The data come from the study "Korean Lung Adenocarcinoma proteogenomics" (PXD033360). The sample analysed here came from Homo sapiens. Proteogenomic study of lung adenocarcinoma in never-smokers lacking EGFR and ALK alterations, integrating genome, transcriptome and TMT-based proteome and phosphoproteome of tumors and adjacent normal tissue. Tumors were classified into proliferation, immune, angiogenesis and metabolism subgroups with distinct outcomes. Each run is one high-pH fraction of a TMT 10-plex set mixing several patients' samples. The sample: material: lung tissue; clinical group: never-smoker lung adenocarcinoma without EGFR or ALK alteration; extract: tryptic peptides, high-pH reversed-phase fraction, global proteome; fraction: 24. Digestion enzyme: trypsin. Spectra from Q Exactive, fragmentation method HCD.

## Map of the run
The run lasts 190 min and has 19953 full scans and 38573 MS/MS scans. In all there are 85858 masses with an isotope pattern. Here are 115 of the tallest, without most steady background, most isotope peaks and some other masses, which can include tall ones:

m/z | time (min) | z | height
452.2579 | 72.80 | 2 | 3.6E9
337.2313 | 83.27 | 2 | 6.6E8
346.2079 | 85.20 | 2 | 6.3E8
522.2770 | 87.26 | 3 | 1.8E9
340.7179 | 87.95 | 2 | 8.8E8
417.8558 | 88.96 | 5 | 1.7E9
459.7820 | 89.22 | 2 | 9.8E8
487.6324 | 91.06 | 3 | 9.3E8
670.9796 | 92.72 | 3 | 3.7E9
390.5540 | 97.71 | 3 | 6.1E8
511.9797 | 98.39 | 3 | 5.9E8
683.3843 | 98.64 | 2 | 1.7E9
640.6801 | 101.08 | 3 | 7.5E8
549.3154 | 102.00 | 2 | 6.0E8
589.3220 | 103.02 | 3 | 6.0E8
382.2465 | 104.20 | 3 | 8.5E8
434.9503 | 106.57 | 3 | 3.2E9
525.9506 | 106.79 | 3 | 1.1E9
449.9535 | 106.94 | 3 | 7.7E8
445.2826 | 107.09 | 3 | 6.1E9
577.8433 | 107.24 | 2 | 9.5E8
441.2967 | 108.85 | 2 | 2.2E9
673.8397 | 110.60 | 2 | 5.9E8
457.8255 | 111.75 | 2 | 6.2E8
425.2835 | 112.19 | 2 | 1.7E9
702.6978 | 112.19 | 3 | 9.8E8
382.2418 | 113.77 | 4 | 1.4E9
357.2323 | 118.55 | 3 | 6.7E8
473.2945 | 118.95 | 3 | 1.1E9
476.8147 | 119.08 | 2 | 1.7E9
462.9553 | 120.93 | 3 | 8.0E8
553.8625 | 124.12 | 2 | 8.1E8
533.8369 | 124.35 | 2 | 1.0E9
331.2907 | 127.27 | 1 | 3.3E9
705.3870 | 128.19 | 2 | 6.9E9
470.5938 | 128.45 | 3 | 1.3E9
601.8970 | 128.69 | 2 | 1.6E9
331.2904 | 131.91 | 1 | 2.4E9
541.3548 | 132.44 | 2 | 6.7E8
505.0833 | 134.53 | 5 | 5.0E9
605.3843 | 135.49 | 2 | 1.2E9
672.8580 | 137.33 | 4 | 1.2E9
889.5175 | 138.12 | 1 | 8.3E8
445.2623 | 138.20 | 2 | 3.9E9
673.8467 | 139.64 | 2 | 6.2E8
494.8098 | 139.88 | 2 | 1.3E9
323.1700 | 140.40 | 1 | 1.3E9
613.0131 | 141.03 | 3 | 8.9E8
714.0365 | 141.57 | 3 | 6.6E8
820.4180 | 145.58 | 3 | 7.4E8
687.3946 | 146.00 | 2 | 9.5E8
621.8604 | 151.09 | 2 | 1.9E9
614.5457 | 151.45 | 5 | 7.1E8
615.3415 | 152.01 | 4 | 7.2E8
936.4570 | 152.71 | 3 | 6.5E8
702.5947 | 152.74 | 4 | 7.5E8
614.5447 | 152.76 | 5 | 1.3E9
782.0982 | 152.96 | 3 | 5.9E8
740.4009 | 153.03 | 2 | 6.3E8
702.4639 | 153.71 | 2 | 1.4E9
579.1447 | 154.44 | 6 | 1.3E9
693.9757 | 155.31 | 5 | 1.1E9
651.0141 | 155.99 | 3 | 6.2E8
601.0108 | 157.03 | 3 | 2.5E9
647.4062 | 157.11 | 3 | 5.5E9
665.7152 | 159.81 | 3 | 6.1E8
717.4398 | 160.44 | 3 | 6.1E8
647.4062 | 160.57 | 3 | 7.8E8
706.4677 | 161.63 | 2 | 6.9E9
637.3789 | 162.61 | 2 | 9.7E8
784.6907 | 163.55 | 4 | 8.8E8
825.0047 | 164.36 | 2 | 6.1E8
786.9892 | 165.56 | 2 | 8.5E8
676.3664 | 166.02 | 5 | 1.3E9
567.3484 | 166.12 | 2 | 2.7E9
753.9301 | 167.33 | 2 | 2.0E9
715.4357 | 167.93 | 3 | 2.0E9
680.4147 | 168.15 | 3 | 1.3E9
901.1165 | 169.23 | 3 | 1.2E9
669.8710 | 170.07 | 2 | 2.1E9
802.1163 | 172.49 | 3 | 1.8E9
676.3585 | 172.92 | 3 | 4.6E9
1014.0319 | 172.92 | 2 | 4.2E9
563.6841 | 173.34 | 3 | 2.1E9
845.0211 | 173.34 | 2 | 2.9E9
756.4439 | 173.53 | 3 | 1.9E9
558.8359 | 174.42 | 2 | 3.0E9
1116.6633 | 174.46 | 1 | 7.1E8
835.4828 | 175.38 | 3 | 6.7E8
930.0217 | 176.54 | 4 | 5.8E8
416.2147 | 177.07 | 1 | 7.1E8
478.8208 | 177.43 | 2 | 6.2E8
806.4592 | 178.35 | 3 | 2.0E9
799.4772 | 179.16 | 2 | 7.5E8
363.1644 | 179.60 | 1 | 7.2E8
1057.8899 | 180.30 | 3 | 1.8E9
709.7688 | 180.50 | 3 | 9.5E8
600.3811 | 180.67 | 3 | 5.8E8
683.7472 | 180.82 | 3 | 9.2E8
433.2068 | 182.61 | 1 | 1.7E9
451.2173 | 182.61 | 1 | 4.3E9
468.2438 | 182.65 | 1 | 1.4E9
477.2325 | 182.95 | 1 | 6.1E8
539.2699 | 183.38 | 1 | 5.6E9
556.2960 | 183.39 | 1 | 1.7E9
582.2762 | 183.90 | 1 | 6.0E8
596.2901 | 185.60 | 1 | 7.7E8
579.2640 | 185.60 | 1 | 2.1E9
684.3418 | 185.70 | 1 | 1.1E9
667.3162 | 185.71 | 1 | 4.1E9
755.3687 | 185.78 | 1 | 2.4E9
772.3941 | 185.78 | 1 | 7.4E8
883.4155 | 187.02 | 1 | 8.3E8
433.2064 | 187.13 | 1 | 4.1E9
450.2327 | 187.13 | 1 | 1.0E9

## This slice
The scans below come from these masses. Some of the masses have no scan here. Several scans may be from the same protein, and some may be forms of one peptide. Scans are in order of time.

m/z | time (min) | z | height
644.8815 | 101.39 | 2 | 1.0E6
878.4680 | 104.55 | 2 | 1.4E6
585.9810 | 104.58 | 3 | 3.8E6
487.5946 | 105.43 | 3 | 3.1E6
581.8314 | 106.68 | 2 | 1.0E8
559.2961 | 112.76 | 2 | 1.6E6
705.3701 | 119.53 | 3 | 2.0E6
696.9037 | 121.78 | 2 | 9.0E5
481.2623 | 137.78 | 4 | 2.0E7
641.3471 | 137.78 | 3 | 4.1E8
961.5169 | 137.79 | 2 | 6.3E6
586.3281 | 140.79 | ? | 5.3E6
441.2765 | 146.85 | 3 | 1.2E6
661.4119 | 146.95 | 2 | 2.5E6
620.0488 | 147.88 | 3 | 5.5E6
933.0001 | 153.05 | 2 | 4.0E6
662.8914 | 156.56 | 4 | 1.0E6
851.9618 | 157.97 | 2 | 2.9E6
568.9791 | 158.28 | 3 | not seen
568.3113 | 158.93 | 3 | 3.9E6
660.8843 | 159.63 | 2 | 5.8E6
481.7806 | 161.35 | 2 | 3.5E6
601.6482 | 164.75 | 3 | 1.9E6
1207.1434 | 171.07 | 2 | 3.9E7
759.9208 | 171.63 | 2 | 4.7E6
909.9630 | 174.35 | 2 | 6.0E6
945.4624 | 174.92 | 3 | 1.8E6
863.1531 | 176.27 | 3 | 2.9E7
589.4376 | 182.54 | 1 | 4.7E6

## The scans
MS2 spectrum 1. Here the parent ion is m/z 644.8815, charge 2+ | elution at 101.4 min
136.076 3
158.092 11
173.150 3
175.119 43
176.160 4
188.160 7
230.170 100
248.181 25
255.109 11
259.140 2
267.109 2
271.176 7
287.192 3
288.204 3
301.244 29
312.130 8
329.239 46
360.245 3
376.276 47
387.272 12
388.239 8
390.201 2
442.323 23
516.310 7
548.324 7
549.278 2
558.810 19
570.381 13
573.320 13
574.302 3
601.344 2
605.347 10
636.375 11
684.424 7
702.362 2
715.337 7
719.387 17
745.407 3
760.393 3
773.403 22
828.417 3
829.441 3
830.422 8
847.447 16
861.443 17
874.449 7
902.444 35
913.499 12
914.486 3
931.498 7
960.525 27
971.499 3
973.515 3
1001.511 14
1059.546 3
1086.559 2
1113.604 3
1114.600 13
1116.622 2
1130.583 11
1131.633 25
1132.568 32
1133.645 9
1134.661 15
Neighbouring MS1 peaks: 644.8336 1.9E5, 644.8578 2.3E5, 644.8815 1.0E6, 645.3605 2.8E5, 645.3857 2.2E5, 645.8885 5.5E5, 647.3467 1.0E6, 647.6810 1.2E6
Peptide matches:
* (tmt)-VLQNGGDK(tmt): fairly high, 90%
Peak annotations:
376.276,y1
548.324,y3
605.347,y4
719.387,y5
847.447,y6
960.525,y7
329.239,b1
442.323,b2
570.381,b3
684.424,b4
913.499,b7
702.362,y5-NH3
829.441,y6-H2O
830.422,y6-NH3
301.244,a1
636.375,p-NH3++
230.170,cleaved tag
Looks chimeric with: (tmt)-GTQGAEEVLR/2 at m/z 644.86, with y1 175.119, y2 288.204, y3 387.272, b2 388.239, b4 573.320, b6 773.403, b7 902.444, b8 1001.511, b9 1114.600

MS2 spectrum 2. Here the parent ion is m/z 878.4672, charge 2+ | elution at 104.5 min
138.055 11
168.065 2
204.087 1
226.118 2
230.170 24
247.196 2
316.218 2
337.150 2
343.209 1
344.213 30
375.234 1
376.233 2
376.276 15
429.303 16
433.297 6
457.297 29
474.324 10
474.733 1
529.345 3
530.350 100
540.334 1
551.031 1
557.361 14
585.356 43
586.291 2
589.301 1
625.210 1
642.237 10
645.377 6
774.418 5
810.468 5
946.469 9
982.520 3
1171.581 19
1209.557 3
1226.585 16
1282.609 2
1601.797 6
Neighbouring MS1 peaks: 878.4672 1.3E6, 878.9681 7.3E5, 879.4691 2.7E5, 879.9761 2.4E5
Peptide matches:
* (tmt)-NLQPQGDEDPGK(tmt): high, 99%
Peak annotations:
376.276,y1
433.297,y2
530.350,y3
645.377,y4
774.418,y5
946.469,y7
1171.581,y9
586.291,y9++
344.213,b1
457.297,b2
585.356,b3
810.468,b5
982.520,b7
1226.585,b9
1282.609,y10-NH3
1209.557,b9-NH3
316.218,a1
429.303,a2
557.361,a3
226.118,int QP
642.237,int PQGDED
230.170,cleaved tag

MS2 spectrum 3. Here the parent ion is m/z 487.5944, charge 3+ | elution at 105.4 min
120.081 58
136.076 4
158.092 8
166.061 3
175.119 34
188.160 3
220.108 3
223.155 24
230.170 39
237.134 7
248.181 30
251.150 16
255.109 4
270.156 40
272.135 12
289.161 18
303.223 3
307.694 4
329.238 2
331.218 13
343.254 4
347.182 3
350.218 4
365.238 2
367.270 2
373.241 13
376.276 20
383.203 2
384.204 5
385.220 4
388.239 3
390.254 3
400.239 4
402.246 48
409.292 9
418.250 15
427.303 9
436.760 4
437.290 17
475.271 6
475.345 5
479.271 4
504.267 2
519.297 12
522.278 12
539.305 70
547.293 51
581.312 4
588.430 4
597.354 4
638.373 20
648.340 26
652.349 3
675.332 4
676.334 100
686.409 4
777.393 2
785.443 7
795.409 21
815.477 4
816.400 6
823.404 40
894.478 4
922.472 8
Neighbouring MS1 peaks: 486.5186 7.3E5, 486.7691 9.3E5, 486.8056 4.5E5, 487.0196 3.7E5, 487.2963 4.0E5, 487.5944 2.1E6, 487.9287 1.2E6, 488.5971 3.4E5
Peptide matches:
* (tmt)-TSEEFVHINR: high, 99%
Peak annotations:
175.119,y1
289.161,y2
402.246,y3
539.305,y4
270.156,y4++
638.373,y5
785.443,y6
331.218,b1
418.250,b2
547.293,b3
676.334,b4
823.404,b5
922.472,b6
158.092,y1-NH3
272.135,y2-NH3
385.220,y3-NH3
522.278,y4-NH3
400.239,b2-H2O
303.223,a1
390.254,a2
519.297,a3
648.340,a4
795.409,a5
894.478,a6
223.155,int HI-CO
237.134,int VH
251.150,int HI
350.218,int VHI
384.204,int FVH
120.081,imm. F
230.170,cleaved tag

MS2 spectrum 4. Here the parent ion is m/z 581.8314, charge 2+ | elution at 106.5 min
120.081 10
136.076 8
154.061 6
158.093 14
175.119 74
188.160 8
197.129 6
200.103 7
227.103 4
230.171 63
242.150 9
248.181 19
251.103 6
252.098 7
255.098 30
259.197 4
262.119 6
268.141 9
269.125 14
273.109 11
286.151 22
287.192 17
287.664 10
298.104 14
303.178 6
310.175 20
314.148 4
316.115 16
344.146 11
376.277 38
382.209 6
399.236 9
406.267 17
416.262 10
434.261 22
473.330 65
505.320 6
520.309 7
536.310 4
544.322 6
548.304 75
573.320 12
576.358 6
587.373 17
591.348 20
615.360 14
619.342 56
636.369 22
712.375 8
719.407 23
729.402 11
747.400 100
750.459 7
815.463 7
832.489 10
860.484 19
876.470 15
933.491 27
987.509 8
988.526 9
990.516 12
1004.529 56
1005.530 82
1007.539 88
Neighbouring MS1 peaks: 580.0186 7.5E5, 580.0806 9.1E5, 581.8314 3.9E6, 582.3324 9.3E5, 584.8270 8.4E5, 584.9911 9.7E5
Peptide matches:
* (tmt)-GFNAQLQR: high, 99%
Peak annotations:
175.119,y1
303.178,y2
416.262,y3
544.322,y4
615.360,y5
729.402,y6
876.470,y7
287.192,b1
434.261,b2
548.304,b3
619.342,b4
747.400,b5
860.484,b6
158.093,y1-NH3
286.151,y2-NH3
399.236,y3-NH3
712.375,y6-NH3
259.197,a1
406.267,a2
520.309,a3
591.348,a4
719.407,a5
832.489,a6
573.320,p-NH3++
200.103,int AQ
242.150,int QL
262.119,int FN
314.148,int NAQ
120.081,imm. F
230.171,cleaved tag

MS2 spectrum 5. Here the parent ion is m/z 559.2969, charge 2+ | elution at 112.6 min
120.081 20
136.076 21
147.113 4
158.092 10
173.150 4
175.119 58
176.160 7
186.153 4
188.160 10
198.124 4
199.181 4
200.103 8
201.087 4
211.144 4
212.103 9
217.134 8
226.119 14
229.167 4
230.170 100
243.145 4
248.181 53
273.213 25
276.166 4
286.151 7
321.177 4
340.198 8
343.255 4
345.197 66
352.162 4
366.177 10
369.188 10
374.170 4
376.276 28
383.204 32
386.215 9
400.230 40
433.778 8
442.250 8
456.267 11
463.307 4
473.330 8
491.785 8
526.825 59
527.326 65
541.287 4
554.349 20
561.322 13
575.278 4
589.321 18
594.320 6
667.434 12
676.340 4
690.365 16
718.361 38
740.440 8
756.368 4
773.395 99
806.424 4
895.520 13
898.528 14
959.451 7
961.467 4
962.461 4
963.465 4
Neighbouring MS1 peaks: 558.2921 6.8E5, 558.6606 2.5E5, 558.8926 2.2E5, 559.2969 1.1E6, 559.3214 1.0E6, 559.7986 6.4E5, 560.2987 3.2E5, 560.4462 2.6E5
Peptide matches:
* (tmt)-DPFEPQR: fairly high, 95%
Peak annotations:
175.119,y1
400.230,y3
676.340,y5
773.395,y6
345.197,b1
442.250,b2
589.321,b3
718.361,b4
158.092,y1-NH3
286.151,y2-NH3
383.204,y3-NH3
756.368,y6-NH3
561.322,a3
690.365,a4
374.170,int PFE
120.081,imm. F
230.170,cleaved tag

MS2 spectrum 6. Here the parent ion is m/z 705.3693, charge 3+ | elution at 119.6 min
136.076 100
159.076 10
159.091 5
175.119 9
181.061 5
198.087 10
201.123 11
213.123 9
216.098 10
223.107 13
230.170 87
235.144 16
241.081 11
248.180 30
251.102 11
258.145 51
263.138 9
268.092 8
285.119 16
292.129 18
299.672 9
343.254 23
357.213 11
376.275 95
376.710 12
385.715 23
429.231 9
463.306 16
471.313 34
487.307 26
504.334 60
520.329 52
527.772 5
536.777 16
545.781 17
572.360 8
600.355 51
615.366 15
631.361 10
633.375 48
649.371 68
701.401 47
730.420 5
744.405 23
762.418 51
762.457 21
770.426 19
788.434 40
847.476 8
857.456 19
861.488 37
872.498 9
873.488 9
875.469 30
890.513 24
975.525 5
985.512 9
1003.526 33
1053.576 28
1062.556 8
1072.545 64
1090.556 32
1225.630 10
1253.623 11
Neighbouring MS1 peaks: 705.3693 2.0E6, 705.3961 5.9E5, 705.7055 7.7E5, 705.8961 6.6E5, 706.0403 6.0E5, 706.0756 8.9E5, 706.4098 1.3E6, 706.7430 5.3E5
Peptide matches:
* (tmt)-LQETSSQSYVEEQK(tmt): high, 99%
Peak annotations:
376.275,y1
504.334,y2
633.375,y3
762.418,y4
861.488,y5
343.254,b1
471.313,b2
600.355,b3
701.401,b4
788.434,b5
875.469,b6
1003.526,b7
1090.556,b8
1253.623,b9
487.307,y2-NH3
615.366,y3-H2O
744.405,y4-H2O
770.426,b5-H2O
857.456,b6-H2O
985.512,b7-H2O
1072.545,b8-H2O
572.360,a3
847.476,a6
975.525,a7
1062.556,a8
1225.630,a9
198.087,int SQ-H2O
216.098,int SQ
223.107,int SY-CO
235.144,int YV-CO
251.102,int SY
263.138,int YV
136.076,imm. Y
230.170,cleaved tag

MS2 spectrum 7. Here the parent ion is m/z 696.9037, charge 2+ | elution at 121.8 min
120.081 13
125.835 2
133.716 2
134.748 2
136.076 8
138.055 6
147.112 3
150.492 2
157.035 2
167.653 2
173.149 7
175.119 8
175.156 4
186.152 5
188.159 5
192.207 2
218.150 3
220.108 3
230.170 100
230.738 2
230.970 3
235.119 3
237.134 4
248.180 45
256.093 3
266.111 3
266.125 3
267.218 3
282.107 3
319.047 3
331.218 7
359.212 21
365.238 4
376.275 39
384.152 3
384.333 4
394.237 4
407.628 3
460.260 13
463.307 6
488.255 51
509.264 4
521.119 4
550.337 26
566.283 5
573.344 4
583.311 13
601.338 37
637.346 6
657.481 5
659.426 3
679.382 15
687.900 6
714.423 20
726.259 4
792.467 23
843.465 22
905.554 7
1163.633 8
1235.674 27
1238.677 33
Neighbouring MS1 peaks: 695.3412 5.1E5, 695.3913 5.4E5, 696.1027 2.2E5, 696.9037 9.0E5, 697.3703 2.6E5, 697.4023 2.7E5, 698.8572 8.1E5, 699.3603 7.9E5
Peptide matches:
* (tmt)-EEILESSK(tmt): high, 99%
Peak annotations:
376.275,y1
463.307,y2
550.337,y3
679.382,y4
792.467,y5
905.554,y6
359.212,b1
488.255,b2
601.338,b3
714.423,b4
843.465,b5
331.218,a1
460.260,a2
573.344,a3
687.900,p-H2O++
230.170,cleaved tag

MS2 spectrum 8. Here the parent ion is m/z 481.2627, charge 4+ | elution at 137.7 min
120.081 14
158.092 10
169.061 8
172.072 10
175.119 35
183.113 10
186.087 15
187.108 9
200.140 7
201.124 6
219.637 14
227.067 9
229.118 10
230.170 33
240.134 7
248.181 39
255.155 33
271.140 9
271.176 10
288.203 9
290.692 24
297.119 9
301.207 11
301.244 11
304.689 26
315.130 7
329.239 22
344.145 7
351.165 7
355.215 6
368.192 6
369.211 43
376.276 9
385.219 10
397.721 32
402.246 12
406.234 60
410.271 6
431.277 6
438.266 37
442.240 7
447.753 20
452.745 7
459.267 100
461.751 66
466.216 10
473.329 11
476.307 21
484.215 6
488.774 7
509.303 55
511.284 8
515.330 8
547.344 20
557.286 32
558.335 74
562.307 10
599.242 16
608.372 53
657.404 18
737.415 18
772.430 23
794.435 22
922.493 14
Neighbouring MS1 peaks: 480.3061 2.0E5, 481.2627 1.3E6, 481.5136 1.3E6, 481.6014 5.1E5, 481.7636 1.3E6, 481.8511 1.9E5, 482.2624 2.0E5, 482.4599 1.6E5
Peptide matches:
* (tmt)-AHAVEGQVEDVVGNLR: high, 99%
Peak annotations:
175.119,y1
288.203,y2
402.246,y3
459.267,y4
558.335,y5
657.404,y6
772.430,y7
301.207,b1
438.266,b2
219.637,b2++
509.303,b3
255.155,b3++
608.372,b4
304.689,b4++
737.415,b5
369.211,b5++
794.435,b6
397.721,b6++
922.493,b7
461.751,b7++
511.284,b8++
158.092,y1-NH3
271.176,y2-NH3
385.219,y3-NH3
442.240,y4-NH3
452.745,b7-H2O++
410.271,a2
172.072,int GN
186.087,int GQ
201.124,int VE-CO
229.118,int VE
271.140,int VGN
297.119,int EGQ-H2O
315.130,int EGQ
344.145,int VED
230.170,cleaved tag

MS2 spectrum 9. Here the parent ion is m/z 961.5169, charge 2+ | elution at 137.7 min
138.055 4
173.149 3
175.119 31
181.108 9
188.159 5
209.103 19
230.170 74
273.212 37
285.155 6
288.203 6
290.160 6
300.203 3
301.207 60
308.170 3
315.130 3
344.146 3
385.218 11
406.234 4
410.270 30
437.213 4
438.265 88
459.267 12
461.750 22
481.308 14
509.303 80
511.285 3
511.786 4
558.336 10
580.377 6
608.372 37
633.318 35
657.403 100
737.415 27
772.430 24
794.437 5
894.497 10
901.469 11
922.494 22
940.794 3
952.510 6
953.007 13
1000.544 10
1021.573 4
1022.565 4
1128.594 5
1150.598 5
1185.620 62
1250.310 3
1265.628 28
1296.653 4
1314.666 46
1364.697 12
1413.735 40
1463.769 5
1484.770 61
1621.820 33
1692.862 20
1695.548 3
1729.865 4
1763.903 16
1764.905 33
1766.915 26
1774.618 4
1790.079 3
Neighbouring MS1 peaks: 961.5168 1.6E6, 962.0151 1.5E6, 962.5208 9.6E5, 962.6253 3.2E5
The same neutral mass as scan 8, at another charge and at about the same time. Recurring here: scan 8's b7, b8++, y1, y2, y4, y5, y6 and y7.
Peptide matches:
* (tmt)-AHAVEGQVEDVVGNLR: high, 99%
Peak annotations:
175.119,y1
288.203,y2
459.267,y4
558.336,y5
657.403,y6
772.430,y7
901.469,y8
1000.544,y9
1128.594,y10
1185.620,y11
1314.666,y12
1413.735,y13
1484.770,y14
1621.820,y15
301.207,b1
438.265,b2
509.303,b3
608.372,b4
737.415,b5
794.437,b6
922.494,b7
1021.573,b8
511.285,b8++
1150.598,b9
1265.628,b10
633.318,b10++
1364.697,b11
1463.769,b12
385.218,y3-NH3
1296.653,y12-H2O
273.212,a1
410.270,a2
481.308,a3
580.377,a4
894.497,a7
952.510,p-H2O++
953.007,p-NH3++
181.108,int HA-CO
209.103,int HA
285.155,int GQV
308.170,int HAV
315.130,int EGQ
344.146,int VED
437.213,int HAVE
230.170,cleaved tag
511.786,b8++ M+1

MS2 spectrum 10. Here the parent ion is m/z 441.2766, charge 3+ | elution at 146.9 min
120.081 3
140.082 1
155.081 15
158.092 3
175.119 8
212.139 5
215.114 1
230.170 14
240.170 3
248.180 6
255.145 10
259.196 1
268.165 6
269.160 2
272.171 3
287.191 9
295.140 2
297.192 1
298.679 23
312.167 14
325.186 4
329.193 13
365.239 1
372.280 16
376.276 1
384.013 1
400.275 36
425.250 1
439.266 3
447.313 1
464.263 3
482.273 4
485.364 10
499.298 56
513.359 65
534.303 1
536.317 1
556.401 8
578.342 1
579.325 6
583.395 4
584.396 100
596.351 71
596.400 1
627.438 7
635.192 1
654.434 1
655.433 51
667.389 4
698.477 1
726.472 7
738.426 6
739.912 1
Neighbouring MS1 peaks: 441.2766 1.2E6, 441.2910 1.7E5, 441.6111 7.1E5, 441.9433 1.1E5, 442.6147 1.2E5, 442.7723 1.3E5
Peptide matches:
* (tmt)-GLLAAAPGLGPR: high, 99%
Peak annotations:
175.119,y1
272.171,y2
329.193,y3
499.298,y5
596.351,y6
298.679,y6++
667.389,y7
738.426,y8
287.191,b1
400.275,b2
513.359,b3
584.396,b4
655.433,b5
726.472,b6
158.092,y1-NH3
255.145,y2-NH3
312.167,y3-NH3
425.250,y4-NH3
482.273,y5-NH3
579.325,y6-NH3
259.196,a1
372.280,a2
485.364,a3
556.401,a4
627.438,a5
698.477,a6
155.081,int PG
268.165,int PGL
325.186,int PGLG
230.170,cleaved tag

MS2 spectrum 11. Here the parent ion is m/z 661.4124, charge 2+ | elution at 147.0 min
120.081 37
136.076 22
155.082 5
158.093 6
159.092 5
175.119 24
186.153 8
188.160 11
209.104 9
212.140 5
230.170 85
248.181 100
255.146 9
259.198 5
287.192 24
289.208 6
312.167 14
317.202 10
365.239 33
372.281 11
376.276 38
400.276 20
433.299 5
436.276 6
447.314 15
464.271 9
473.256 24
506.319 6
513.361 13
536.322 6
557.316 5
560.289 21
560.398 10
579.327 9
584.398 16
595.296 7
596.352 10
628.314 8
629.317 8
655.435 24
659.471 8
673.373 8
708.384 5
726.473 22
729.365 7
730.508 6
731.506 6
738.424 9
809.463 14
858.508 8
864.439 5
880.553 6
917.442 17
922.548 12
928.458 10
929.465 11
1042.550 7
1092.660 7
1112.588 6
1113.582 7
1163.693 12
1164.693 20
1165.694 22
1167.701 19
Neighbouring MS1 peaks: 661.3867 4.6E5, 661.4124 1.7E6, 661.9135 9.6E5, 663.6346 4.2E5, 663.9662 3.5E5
The same neutral mass as scan 10, in a different charge state and at about the same time. The peaks in common include scan 10's b2, b3, b4, b5, b6, y1, y6 and y8.
Peptide matches:
* (tmt)-GLLAAAPGLGPR: high, 99%
Peak annotations:
175.119,y1
596.352,y6
738.424,y8
809.463,y9
922.548,y10
287.192,b1
400.276,b2
513.361,b3
584.398,b4
655.435,b5
726.473,b6
880.553,b8
158.093,y1-NH3
255.146,y2-NH3
312.167,y3-NH3
579.327,y6-NH3
259.198,a1
372.281,a2
230.170,cleaved tag
Looks chimeric with: (tmt)-GPEDTAQLAHAVLAK(tmt)/3 at m/z 660.38, with y1 376.276, y2 447.314, y3 560.398, b4 628.314, y4 659.471, b5 729.365, y5 730.508, b7 928.458

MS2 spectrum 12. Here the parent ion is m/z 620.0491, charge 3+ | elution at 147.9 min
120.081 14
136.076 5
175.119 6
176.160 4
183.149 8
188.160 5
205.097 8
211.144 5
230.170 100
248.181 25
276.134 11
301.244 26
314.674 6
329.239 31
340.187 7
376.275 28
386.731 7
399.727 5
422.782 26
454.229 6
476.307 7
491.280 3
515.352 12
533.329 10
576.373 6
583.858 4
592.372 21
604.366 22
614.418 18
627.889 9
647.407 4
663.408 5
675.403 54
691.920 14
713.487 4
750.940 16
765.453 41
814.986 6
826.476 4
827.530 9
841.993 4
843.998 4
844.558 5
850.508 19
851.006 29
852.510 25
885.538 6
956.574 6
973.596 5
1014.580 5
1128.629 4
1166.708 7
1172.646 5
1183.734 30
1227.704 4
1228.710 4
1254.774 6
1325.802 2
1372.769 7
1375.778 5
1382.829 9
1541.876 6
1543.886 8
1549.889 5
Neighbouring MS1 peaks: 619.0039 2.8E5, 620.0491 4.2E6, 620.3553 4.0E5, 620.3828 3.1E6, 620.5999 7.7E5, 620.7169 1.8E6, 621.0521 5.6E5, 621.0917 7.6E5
Peptide matches:
* (tmt)-VFGAAPLENVVRK(tmt): high, 99%
Peak annotations:
376.275,y1
844.558,y5
422.782,y5++
973.596,y6
1183.734,y8
592.372,y8++
1254.774,y9
627.889,y9++
1325.802,y10
663.408,y10++
1382.829,y11
691.920,y11++
765.453,y12++
329.239,b1
476.307,b2
533.329,b3
604.366,b4
675.403,b5
885.538,b7
1014.580,b8
1128.629,b9
1227.704,b10
515.352,y2-NH3
614.418,y3-NH3
713.487,y4-NH3
827.530,y5-NH3
956.574,y6-NH3
1166.708,y8-NH3
583.858,y8-NH3++
301.244,a1
576.373,a4
647.407,a5
183.149,int PL-CO
205.097,int FG
211.144,int PL
276.134,int FGA
340.187,int PLE
454.229,int PLEN
120.081,imm. F
230.170,cleaved tag
1228.710,b10 M+1

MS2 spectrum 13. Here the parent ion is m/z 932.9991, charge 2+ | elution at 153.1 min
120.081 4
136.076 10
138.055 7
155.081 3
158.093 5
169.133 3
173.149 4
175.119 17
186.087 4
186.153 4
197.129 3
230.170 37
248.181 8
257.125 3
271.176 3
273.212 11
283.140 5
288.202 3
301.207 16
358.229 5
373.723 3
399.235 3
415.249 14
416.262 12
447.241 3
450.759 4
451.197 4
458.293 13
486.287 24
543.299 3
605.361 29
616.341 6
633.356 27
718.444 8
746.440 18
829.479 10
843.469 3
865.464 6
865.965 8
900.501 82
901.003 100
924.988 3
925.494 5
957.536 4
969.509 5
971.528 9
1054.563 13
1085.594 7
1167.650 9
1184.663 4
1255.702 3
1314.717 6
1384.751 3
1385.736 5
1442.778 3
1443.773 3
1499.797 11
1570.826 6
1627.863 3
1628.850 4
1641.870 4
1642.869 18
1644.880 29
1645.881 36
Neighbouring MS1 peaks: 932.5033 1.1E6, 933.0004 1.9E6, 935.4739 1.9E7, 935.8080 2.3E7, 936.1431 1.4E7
Peptide matches:
* (tmt)-AGGAFLM(ox)AGQVAEQLR picked at isotope +1: high, 99%
Peak annotations:
175.119,y1
288.202,y2
416.262,y3
616.341,y5
843.469,y7
971.528,y9
301.207,b1
358.229,b2
415.249,b3
486.287,b4
633.356,b5
746.440,b6
158.093,y1-NH3
271.176,y2-NH3
399.235,y3-NH3
1054.563,y10-CH4SO
1167.650,y11-CH4SO
1314.717,y12-CH4SO
1442.778,y14-CH4SO
1499.797,y15-CH4SO
829.479,b7-CH4SO
957.536,b9-CH4SO
1085.594,b10-CH4SO
1184.663,b11-CH4SO
1255.702,b12-CH4SO
1384.751,b13-CH4SO
273.212,a1
458.293,a4
605.361,a5
718.444,a6
900.501,p-CH4SO++
186.087,int GGA
257.125,int AGQ
120.081,imm. F
230.170,cleaved tag
901.003,p-CH4SO++ M+1
1443.773,y14-CH4SO M+1

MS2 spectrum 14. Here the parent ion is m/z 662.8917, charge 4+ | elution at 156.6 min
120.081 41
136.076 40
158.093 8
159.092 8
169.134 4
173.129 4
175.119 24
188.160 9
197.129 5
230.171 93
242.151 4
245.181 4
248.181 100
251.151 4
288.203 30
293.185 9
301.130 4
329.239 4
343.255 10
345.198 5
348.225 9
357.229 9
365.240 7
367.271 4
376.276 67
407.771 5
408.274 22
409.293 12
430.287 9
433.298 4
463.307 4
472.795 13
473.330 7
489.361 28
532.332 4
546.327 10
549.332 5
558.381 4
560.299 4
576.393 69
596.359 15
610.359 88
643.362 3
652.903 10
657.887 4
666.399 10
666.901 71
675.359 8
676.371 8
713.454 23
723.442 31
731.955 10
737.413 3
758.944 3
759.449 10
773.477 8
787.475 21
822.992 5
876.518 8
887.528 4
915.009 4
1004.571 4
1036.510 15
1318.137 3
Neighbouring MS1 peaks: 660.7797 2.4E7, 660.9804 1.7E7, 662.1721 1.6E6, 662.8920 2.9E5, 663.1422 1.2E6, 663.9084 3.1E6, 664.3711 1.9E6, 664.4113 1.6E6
Peptide matches:
* (tmt)-IK(tmt)DEFQLLQAQYHSLK(tmt): high, 99%
Peak annotations:
376.276,y1
489.361,y2
245.181,y2++
576.393,y3
713.454,y4
357.229,y4++
876.518,y5
1004.571,y6
343.255,b1
408.274,b3++
472.795,b4++
546.327,b5++
610.359,b6++
666.901,b7++
723.442,b8++
787.475,b9++
822.992,b10++
558.381,y3-H2O
348.225,y4-H2O++
242.151,int QL
301.130,int YH
120.081,imm. F
136.076,imm. Y
230.171,cleaved tag

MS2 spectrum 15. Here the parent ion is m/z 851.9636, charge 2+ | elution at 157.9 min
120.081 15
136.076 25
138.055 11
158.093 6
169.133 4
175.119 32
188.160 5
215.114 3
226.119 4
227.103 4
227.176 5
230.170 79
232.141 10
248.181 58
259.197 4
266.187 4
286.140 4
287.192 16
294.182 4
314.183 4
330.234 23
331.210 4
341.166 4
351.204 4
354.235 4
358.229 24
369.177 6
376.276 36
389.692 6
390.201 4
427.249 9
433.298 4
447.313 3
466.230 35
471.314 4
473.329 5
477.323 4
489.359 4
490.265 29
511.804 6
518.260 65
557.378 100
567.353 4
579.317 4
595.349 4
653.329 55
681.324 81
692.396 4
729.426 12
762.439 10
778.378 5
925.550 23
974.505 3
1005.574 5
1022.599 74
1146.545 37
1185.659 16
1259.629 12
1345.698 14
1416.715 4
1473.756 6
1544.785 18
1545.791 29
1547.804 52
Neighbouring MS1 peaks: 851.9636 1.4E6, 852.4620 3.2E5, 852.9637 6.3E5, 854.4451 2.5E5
Peptide matches:
* (tmt)-GAC(cam)YPPVGDLLVGR: high, 99%
Peak annotations:
175.119,y1
232.141,y2
331.210,y3
557.378,y5
729.426,y7
925.550,y9
1022.599,y10
511.804,y10++
1185.659,y11
1345.698,y12
287.192,b1
358.229,b2
518.260,b3
681.324,b4
778.378,b5
974.505,b7
1146.545,b9
1259.629,b10
158.093,y1-NH3
215.114,y2-NH3
314.183,y3-NH3
1005.574,y10-NH3
259.197,a1
330.234,a2
490.265,a3
653.329,a4
227.176,int LL
286.140,int GDL
294.182,int PPV
351.204,int PPVG
369.177,int PVGD
466.230,int PPVGD
579.317,int PPVGDL
595.349,int PVGDLL
136.076,imm. Y
230.170,cleaved tag

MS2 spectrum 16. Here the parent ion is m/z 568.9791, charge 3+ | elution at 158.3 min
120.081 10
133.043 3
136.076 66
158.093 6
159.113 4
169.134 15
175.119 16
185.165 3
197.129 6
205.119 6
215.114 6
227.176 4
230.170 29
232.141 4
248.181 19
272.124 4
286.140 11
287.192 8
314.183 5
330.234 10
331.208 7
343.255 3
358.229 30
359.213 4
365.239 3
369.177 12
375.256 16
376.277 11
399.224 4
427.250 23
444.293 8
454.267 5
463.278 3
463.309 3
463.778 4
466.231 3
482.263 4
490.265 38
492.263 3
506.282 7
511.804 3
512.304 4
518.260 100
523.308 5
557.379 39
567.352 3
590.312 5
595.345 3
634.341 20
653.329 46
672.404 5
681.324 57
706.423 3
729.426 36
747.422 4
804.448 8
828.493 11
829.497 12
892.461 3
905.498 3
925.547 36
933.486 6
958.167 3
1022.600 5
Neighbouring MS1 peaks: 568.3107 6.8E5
Peptide matches:
* (tmt)-GAC(cam)YPPVGDLLVGR picked at isotope +2: high, 99%
Peak annotations:
175.119,y1
232.141,y2
331.208,y3
444.293,y4
557.379,y5
672.404,y6
729.426,y7
828.493,y8
925.547,y9
463.278,y9++
1022.600,y10
511.804,y10++
287.192,b1
358.229,b2
518.260,b3
681.324,b4
158.093,y1-NH3
215.114,y2-NH3
314.183,y3-NH3
330.234,a2
490.265,a3
653.329,a4
169.134,int PV-CO
197.129,int PV
227.176,int LL
272.124,int VGD
286.140,int GDL
369.177,int PVGD
399.224,int GDLL
466.231,int PPVGD
482.263,int PVGDL
595.345,int PVGDLL
133.043,imm. C(cam)
136.076,imm. Y
230.170,cleaved tag
463.778,y9++ M+1
512.304,y10++ M+1
829.497,y8 M+1

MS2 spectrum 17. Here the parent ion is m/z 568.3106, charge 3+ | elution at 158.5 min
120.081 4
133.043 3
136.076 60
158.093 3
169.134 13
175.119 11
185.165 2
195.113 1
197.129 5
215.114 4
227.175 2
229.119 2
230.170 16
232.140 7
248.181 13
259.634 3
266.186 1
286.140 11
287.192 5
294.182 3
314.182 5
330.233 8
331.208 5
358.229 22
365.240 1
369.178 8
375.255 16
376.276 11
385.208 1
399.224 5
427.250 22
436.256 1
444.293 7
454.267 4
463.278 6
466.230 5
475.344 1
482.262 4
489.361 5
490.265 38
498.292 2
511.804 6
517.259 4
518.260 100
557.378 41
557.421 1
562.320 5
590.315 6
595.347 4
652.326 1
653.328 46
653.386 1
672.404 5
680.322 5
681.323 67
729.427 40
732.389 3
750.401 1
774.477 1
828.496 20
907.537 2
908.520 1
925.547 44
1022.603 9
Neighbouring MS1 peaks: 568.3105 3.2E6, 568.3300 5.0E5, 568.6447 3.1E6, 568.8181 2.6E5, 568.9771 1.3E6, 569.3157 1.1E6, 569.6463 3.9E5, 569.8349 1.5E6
Same neutral mass as scan 15, at another charge. The peaks in common include scan 15's y1, y2, y3, y5, y7, y9, y10 and y10++.
Peptide matches:
* (tmt)-GAC(cam)YPPVGDLLVGR: high, 99%
Peak annotations:
175.119,y1
232.140,y2
331.208,y3
444.293,y4
557.378,y5
672.404,y6
729.427,y7
828.496,y8
925.547,y9
463.278,y9++
1022.603,y10
511.804,y10++
287.192,b1
358.229,b2
518.260,b3
681.323,b4
158.093,y1-NH3
215.114,y2-NH3
314.182,y3-NH3
907.537,y9-H2O
908.520,y9-NH3
330.233,a2
490.265,a3
653.328,a4
169.134,int PV-CO
195.113,int PP
197.129,int PV
227.175,int LL
229.119,int DL
286.140,int GDL
294.182,int PPV
369.178,int PVGD
385.208,int VGDL
399.224,int GDLL
466.230,int PPVGD
482.262,int PVGDL
595.347,int PVGDLL
133.043,imm. C(cam)
136.076,imm. Y
230.170,cleaved tag

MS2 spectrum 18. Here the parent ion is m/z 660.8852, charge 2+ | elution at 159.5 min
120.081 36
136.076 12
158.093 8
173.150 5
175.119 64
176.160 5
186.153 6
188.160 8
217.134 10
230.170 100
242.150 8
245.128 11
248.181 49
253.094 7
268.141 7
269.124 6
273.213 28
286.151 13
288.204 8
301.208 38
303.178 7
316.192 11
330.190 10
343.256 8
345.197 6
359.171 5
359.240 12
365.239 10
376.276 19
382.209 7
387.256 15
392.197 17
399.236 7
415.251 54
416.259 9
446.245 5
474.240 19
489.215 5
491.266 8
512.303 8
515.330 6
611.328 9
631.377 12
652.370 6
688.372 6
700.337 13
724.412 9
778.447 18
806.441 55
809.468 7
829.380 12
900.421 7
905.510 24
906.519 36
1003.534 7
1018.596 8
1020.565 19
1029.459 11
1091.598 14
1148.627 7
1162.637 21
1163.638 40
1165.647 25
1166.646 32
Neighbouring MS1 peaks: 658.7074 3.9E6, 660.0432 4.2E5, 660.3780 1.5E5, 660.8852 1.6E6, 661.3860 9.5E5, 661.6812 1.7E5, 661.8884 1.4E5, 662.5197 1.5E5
Peptide matches:
* (tmt)-ANPFFVLQR: high, 99%
Peak annotations:
175.119,y1
303.178,y2
416.259,y3
515.330,y4
809.468,y6
906.519,y7
1020.565,y8
301.208,b1
415.251,b2
512.303,b3
806.441,b5
905.510,b6
1018.596,b7
158.093,y1-NH3
286.151,y2-NH3
399.236,y3-NH3
1003.534,y8-NH3
273.213,a1
387.256,a2
778.447,a5
652.370,p-NH3++
217.134,int PF-CO
242.150,int LQ
245.128,int PF
359.171,int NPF
392.197,int PFF
491.266,int PFFV
120.081,imm. F
230.170,cleaved tag
Looks chimeric with: (tmt)-DEPEEAELILHDALR/3 at m/z 660.35, with y2 288.204, y3 359.240, b2 474.240, y5 611.328, b4 700.337, y6 724.412, b5 829.380, b6 900.421, b7 1029.459

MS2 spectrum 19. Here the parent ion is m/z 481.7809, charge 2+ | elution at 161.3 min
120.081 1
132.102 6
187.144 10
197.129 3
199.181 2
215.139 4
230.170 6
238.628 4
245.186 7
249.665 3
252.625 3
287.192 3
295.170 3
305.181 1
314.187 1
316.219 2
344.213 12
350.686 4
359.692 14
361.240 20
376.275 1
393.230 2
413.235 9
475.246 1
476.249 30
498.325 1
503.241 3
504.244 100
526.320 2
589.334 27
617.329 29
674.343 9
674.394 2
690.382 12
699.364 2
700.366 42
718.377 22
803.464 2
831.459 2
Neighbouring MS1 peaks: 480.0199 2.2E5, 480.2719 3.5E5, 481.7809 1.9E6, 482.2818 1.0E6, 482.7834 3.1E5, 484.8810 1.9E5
Peptide matches:
* (tmt)-GGC(cam)ITLI: high, 99%
Peak annotations:
132.102,y1
245.186,y2
287.192,b1
344.213,b2
504.244,b3
617.329,b4
718.377,b5
831.459,b6
700.366,b5-H2O
316.219,a2
476.249,a3
589.334,a4
690.382,a5
803.464,a6
187.144,int IT-CO
197.129,int IT-H2O
215.139,int IT
230.170,cleaved tag

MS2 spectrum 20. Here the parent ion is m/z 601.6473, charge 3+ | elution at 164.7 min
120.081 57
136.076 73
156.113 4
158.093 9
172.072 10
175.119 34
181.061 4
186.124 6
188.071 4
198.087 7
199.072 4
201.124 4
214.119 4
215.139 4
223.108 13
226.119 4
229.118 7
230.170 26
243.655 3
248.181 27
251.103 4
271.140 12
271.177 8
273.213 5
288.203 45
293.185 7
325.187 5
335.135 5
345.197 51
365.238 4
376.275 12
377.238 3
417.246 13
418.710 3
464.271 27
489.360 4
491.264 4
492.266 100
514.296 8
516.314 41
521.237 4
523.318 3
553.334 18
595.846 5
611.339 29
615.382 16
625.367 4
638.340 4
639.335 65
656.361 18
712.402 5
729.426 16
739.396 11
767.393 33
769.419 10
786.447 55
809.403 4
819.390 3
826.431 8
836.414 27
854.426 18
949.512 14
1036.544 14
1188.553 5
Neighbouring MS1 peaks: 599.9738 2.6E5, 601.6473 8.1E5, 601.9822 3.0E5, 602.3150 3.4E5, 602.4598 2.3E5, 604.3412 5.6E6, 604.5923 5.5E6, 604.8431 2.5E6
Peptide matches:
* (tmt)-DFFQSYGNVVELR: high, 99%
Peak annotations:
175.119,y1
288.203,y2
417.246,y3
516.314,y4
615.382,y5
729.426,y6
786.447,y7
949.512,y8
1036.544,y9
345.197,b1
492.266,b2
639.335,b3
767.393,b4
854.426,b5
1188.553,b8
158.093,y1-NH3
271.177,y2-NH3
712.402,y6-NH3
769.419,y7-NH3
836.414,b5-H2O
464.271,a2
611.339,a3
739.396,a4
826.431,a5
172.072,int GN
186.124,int NV-CO
201.124,int VE-CO
214.119,int NV
223.108,int SY-CO
229.118,int VE
251.103,int SY
271.140,int GNV
335.135,int YGN
120.081,imm. F
136.076,imm. Y
230.170,cleaved tag

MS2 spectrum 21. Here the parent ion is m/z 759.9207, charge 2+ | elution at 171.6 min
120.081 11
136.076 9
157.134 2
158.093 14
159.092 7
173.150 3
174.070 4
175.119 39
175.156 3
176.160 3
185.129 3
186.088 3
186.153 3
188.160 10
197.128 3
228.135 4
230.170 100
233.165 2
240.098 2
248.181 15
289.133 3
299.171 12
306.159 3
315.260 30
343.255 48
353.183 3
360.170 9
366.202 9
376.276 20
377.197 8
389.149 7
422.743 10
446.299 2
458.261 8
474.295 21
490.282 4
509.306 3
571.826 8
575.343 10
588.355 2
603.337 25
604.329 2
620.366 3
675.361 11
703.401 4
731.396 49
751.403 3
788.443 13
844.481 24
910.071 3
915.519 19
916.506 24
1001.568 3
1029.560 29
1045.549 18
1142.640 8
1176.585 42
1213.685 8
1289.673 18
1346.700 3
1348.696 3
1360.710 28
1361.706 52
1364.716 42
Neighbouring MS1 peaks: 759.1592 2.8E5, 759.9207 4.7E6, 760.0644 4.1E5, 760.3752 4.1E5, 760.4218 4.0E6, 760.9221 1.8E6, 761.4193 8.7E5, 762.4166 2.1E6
Peptide matches:
* (tmt)-LMEQLANLAMR: fairly high, 85%
* (tmt)-LMEQLANIAMR: very low, 15%
These differ only by I and L, which have the same mass.
Peak annotations under the best match:
175.119,y1
306.159,y2
377.197,y3
490.282,y4
604.329,y5
675.361,y6
788.443,y7
916.506,y8
1045.549,y9
1176.585,y10
343.255,b1
474.295,b2
603.337,b3
731.396,b4
844.481,b5
915.519,b6
1029.560,b7
1142.640,b8
1213.685,b9
158.093,y1-NH3
289.133,y2-NH3
360.170,y3-NH3
315.260,a1
446.299,a2
575.343,a3
703.401,a4
1001.568,a7
751.403,p-NH3++
157.134,int LA-CO
185.129,int LA
186.088,int AN
228.135,int NL
299.171,int LAN
389.149,int MEQ
230.170,cleaved tag

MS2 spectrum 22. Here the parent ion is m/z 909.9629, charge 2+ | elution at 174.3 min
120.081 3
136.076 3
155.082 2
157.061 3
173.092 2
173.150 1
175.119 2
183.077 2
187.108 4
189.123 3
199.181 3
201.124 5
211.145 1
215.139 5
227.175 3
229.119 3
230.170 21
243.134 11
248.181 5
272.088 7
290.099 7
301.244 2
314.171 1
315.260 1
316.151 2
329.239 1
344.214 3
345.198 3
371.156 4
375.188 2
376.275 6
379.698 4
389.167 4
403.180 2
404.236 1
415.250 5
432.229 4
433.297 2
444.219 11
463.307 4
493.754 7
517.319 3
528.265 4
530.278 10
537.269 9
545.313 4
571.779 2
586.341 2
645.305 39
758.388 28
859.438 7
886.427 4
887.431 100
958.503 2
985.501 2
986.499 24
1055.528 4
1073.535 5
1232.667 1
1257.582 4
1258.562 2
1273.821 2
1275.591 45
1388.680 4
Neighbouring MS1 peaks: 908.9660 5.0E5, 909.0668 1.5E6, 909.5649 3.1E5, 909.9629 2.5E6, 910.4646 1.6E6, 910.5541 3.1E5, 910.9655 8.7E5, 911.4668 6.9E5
Peptide matches:
* (tmt)-NADDLEVSSDIIEAV: high, 99%
Peak annotations:
189.123,y2
344.214,b1
415.250,b2
530.278,b3
645.305,b4
758.388,b5
887.431,b6
986.499,b7
1073.535,b8
1275.591,b10
1388.680,b11
1055.528,b8-H2O
1257.582,b10-H2O
1258.562,b10-NH3
859.438,a6
958.503,a7
187.108,int VS
199.181,int II-CO
201.124,int DL-CO
215.139,int LE-CO
227.175,int II
229.119,int DL
243.134,int LE
272.088,int SSD-H2O
290.099,int SSD
314.171,int IEA
316.151,int EVS
389.167,int VSSD
403.180,int EVSS
230.170,cleaved tag

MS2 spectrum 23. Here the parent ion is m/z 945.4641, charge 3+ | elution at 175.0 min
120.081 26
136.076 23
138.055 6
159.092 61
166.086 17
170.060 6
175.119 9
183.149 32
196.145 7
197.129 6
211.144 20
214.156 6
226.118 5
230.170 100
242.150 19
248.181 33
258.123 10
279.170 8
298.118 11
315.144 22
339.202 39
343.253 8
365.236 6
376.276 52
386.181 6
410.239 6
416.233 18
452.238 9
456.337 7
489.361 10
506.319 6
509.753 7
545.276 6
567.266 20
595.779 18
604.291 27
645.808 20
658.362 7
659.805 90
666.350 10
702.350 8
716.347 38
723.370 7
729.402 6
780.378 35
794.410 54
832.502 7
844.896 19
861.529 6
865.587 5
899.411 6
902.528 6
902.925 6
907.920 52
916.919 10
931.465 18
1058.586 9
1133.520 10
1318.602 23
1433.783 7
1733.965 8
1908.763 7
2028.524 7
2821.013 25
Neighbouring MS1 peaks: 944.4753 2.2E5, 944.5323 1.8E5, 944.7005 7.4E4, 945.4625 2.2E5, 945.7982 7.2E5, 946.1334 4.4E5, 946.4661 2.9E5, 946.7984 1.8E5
Peptide matches:
* (tmt)-YLC(cam)GAHSDGQLQEGSPIQAWQLF: high, 99%
Peak annotations:
166.086,y1
279.170,y2
506.319,b2
666.350,b3
723.370,b4
794.410,b5
931.465,b6
509.753,b7++
1133.520,b8
567.266,b8++
595.779,b9++
1318.602,b10
659.805,b10++
716.347,b11++
780.378,b12++
844.896,b13++
916.919,b15++
907.920,b15-H2O++
365.236,a1
183.149,int PI-CO
211.144,int PI
214.156,int QL-CO
242.150,int QL
258.123,int AW
315.144,int WQ
339.202,int PIQ
386.181,int QAW
410.239,int PIQA
120.081,imm. F
136.076,imm. Y
159.092,imm. W
230.170,cleaved tag

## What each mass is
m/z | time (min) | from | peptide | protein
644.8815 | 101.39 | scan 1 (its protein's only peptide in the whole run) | (tmt)-VLQNGGDK(tmt) | SCD (rests on one peptide)
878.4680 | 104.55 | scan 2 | (tmt)-NLQPQGDEDPGK(tmt) | TBC1D9B
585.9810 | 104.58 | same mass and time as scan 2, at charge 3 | (tmt)-NLQPQGDEDPGK(tmt) | TBC1D9B
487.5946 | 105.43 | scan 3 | (tmt)-TSEEFVHINR | LRBA
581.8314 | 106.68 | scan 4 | (tmt)-GFNAQLQR | LAMB3
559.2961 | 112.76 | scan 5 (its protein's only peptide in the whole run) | (tmt)-DPFEPQR | GORAB (rests on one peptide)
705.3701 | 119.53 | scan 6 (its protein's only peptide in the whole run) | (tmt)-LQETSSQSYVEEQK(tmt) | KRI1 (rests on one peptide)
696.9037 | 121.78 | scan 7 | (tmt)-EEILESSK(tmt) | ZNF318
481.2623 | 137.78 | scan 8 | (tmt)-AHAVEGQVEDVVGNLR | LAMB3
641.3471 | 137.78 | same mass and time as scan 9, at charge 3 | (tmt)-AHAVEGQVEDVVGNLR | LAMB3
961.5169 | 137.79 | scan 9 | (tmt)-AHAVEGQVEDVVGNLR | LAMB3
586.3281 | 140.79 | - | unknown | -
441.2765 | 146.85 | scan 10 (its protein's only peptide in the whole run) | (tmt)-GLLAAAPGLGPR | CXorf38 (rests on one peptide)
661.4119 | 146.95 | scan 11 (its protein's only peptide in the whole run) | (tmt)-GLLAAAPGLGPR | CXorf38 (rests on one peptide)
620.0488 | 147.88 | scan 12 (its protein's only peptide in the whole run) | (tmt)-VFGAAPLENVVRK(tmt) | NRF1 (rests on one peptide)
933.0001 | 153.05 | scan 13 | (tmt)-AGGAFLM(ox)AGQVAEQLR picked at isotope +1 | LAMB3
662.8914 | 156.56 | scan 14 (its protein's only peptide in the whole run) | (tmt)-IK(tmt)DEFQLLQAQYHSLK(tmt) | TLE5 (rests on one peptide)
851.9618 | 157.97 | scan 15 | (tmt)-GAC(cam)YPPVGDLLVGR | LAMB3
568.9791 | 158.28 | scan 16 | (tmt)-GAC(cam)YPPVGDLLVGR picked at isotope +2 | LAMB3
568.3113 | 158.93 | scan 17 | (tmt)-GAC(cam)YPPVGDLLVGR | LAMB3
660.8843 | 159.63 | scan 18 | (tmt)-ANPFFVLQR | TBC1D9B
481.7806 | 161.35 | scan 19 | (tmt)-GGC(cam)ITLI | PIGR
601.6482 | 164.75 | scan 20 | (tmt)-DFFQSYGNVVELR | G3BP1
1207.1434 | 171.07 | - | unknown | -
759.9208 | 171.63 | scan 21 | (tmt)-LMEQLANLAMR | TBC1D9B (or a close relative)
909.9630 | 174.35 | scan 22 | (tmt)-NADDLEVSSDIIEAV | LRBA
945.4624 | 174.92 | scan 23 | (tmt)-YLC(cam)GAHSDGQLQEGSPIQAWQLF | PIGR
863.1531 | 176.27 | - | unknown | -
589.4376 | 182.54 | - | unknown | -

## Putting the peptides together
- Scans 2, 18 and 21: 3 peptides of TBC1 domain family member 9B (TBC1D9B, Q66K14). These scans cover residues 20-28, 125-136 and 240-250 of its 1250 residues. 1 of the peptides could also come from a close relative.
- Scans 3 and 22: 2 peptides of Lipopolysaccharide-responsive and beige-like anchor protein (LRBA, P50851). These scans cover residues 1044-1058 and 2399-2408 of its 2863 residues.
- Scans 4, 8, 9, 13, 15, 16 and 17: 4 peptides of Laminin subunit beta-3 (LAMB3, Q13751). These scans cover residues 24-37, 825-848 and 973-988 of its 1172 residues.
- Scans 19 and 23: 2 peptides of Polymeric immunoglobulin receptor (PIGR, P01833). These scans cover residues 62-68 and 323-345 of its 764 residues.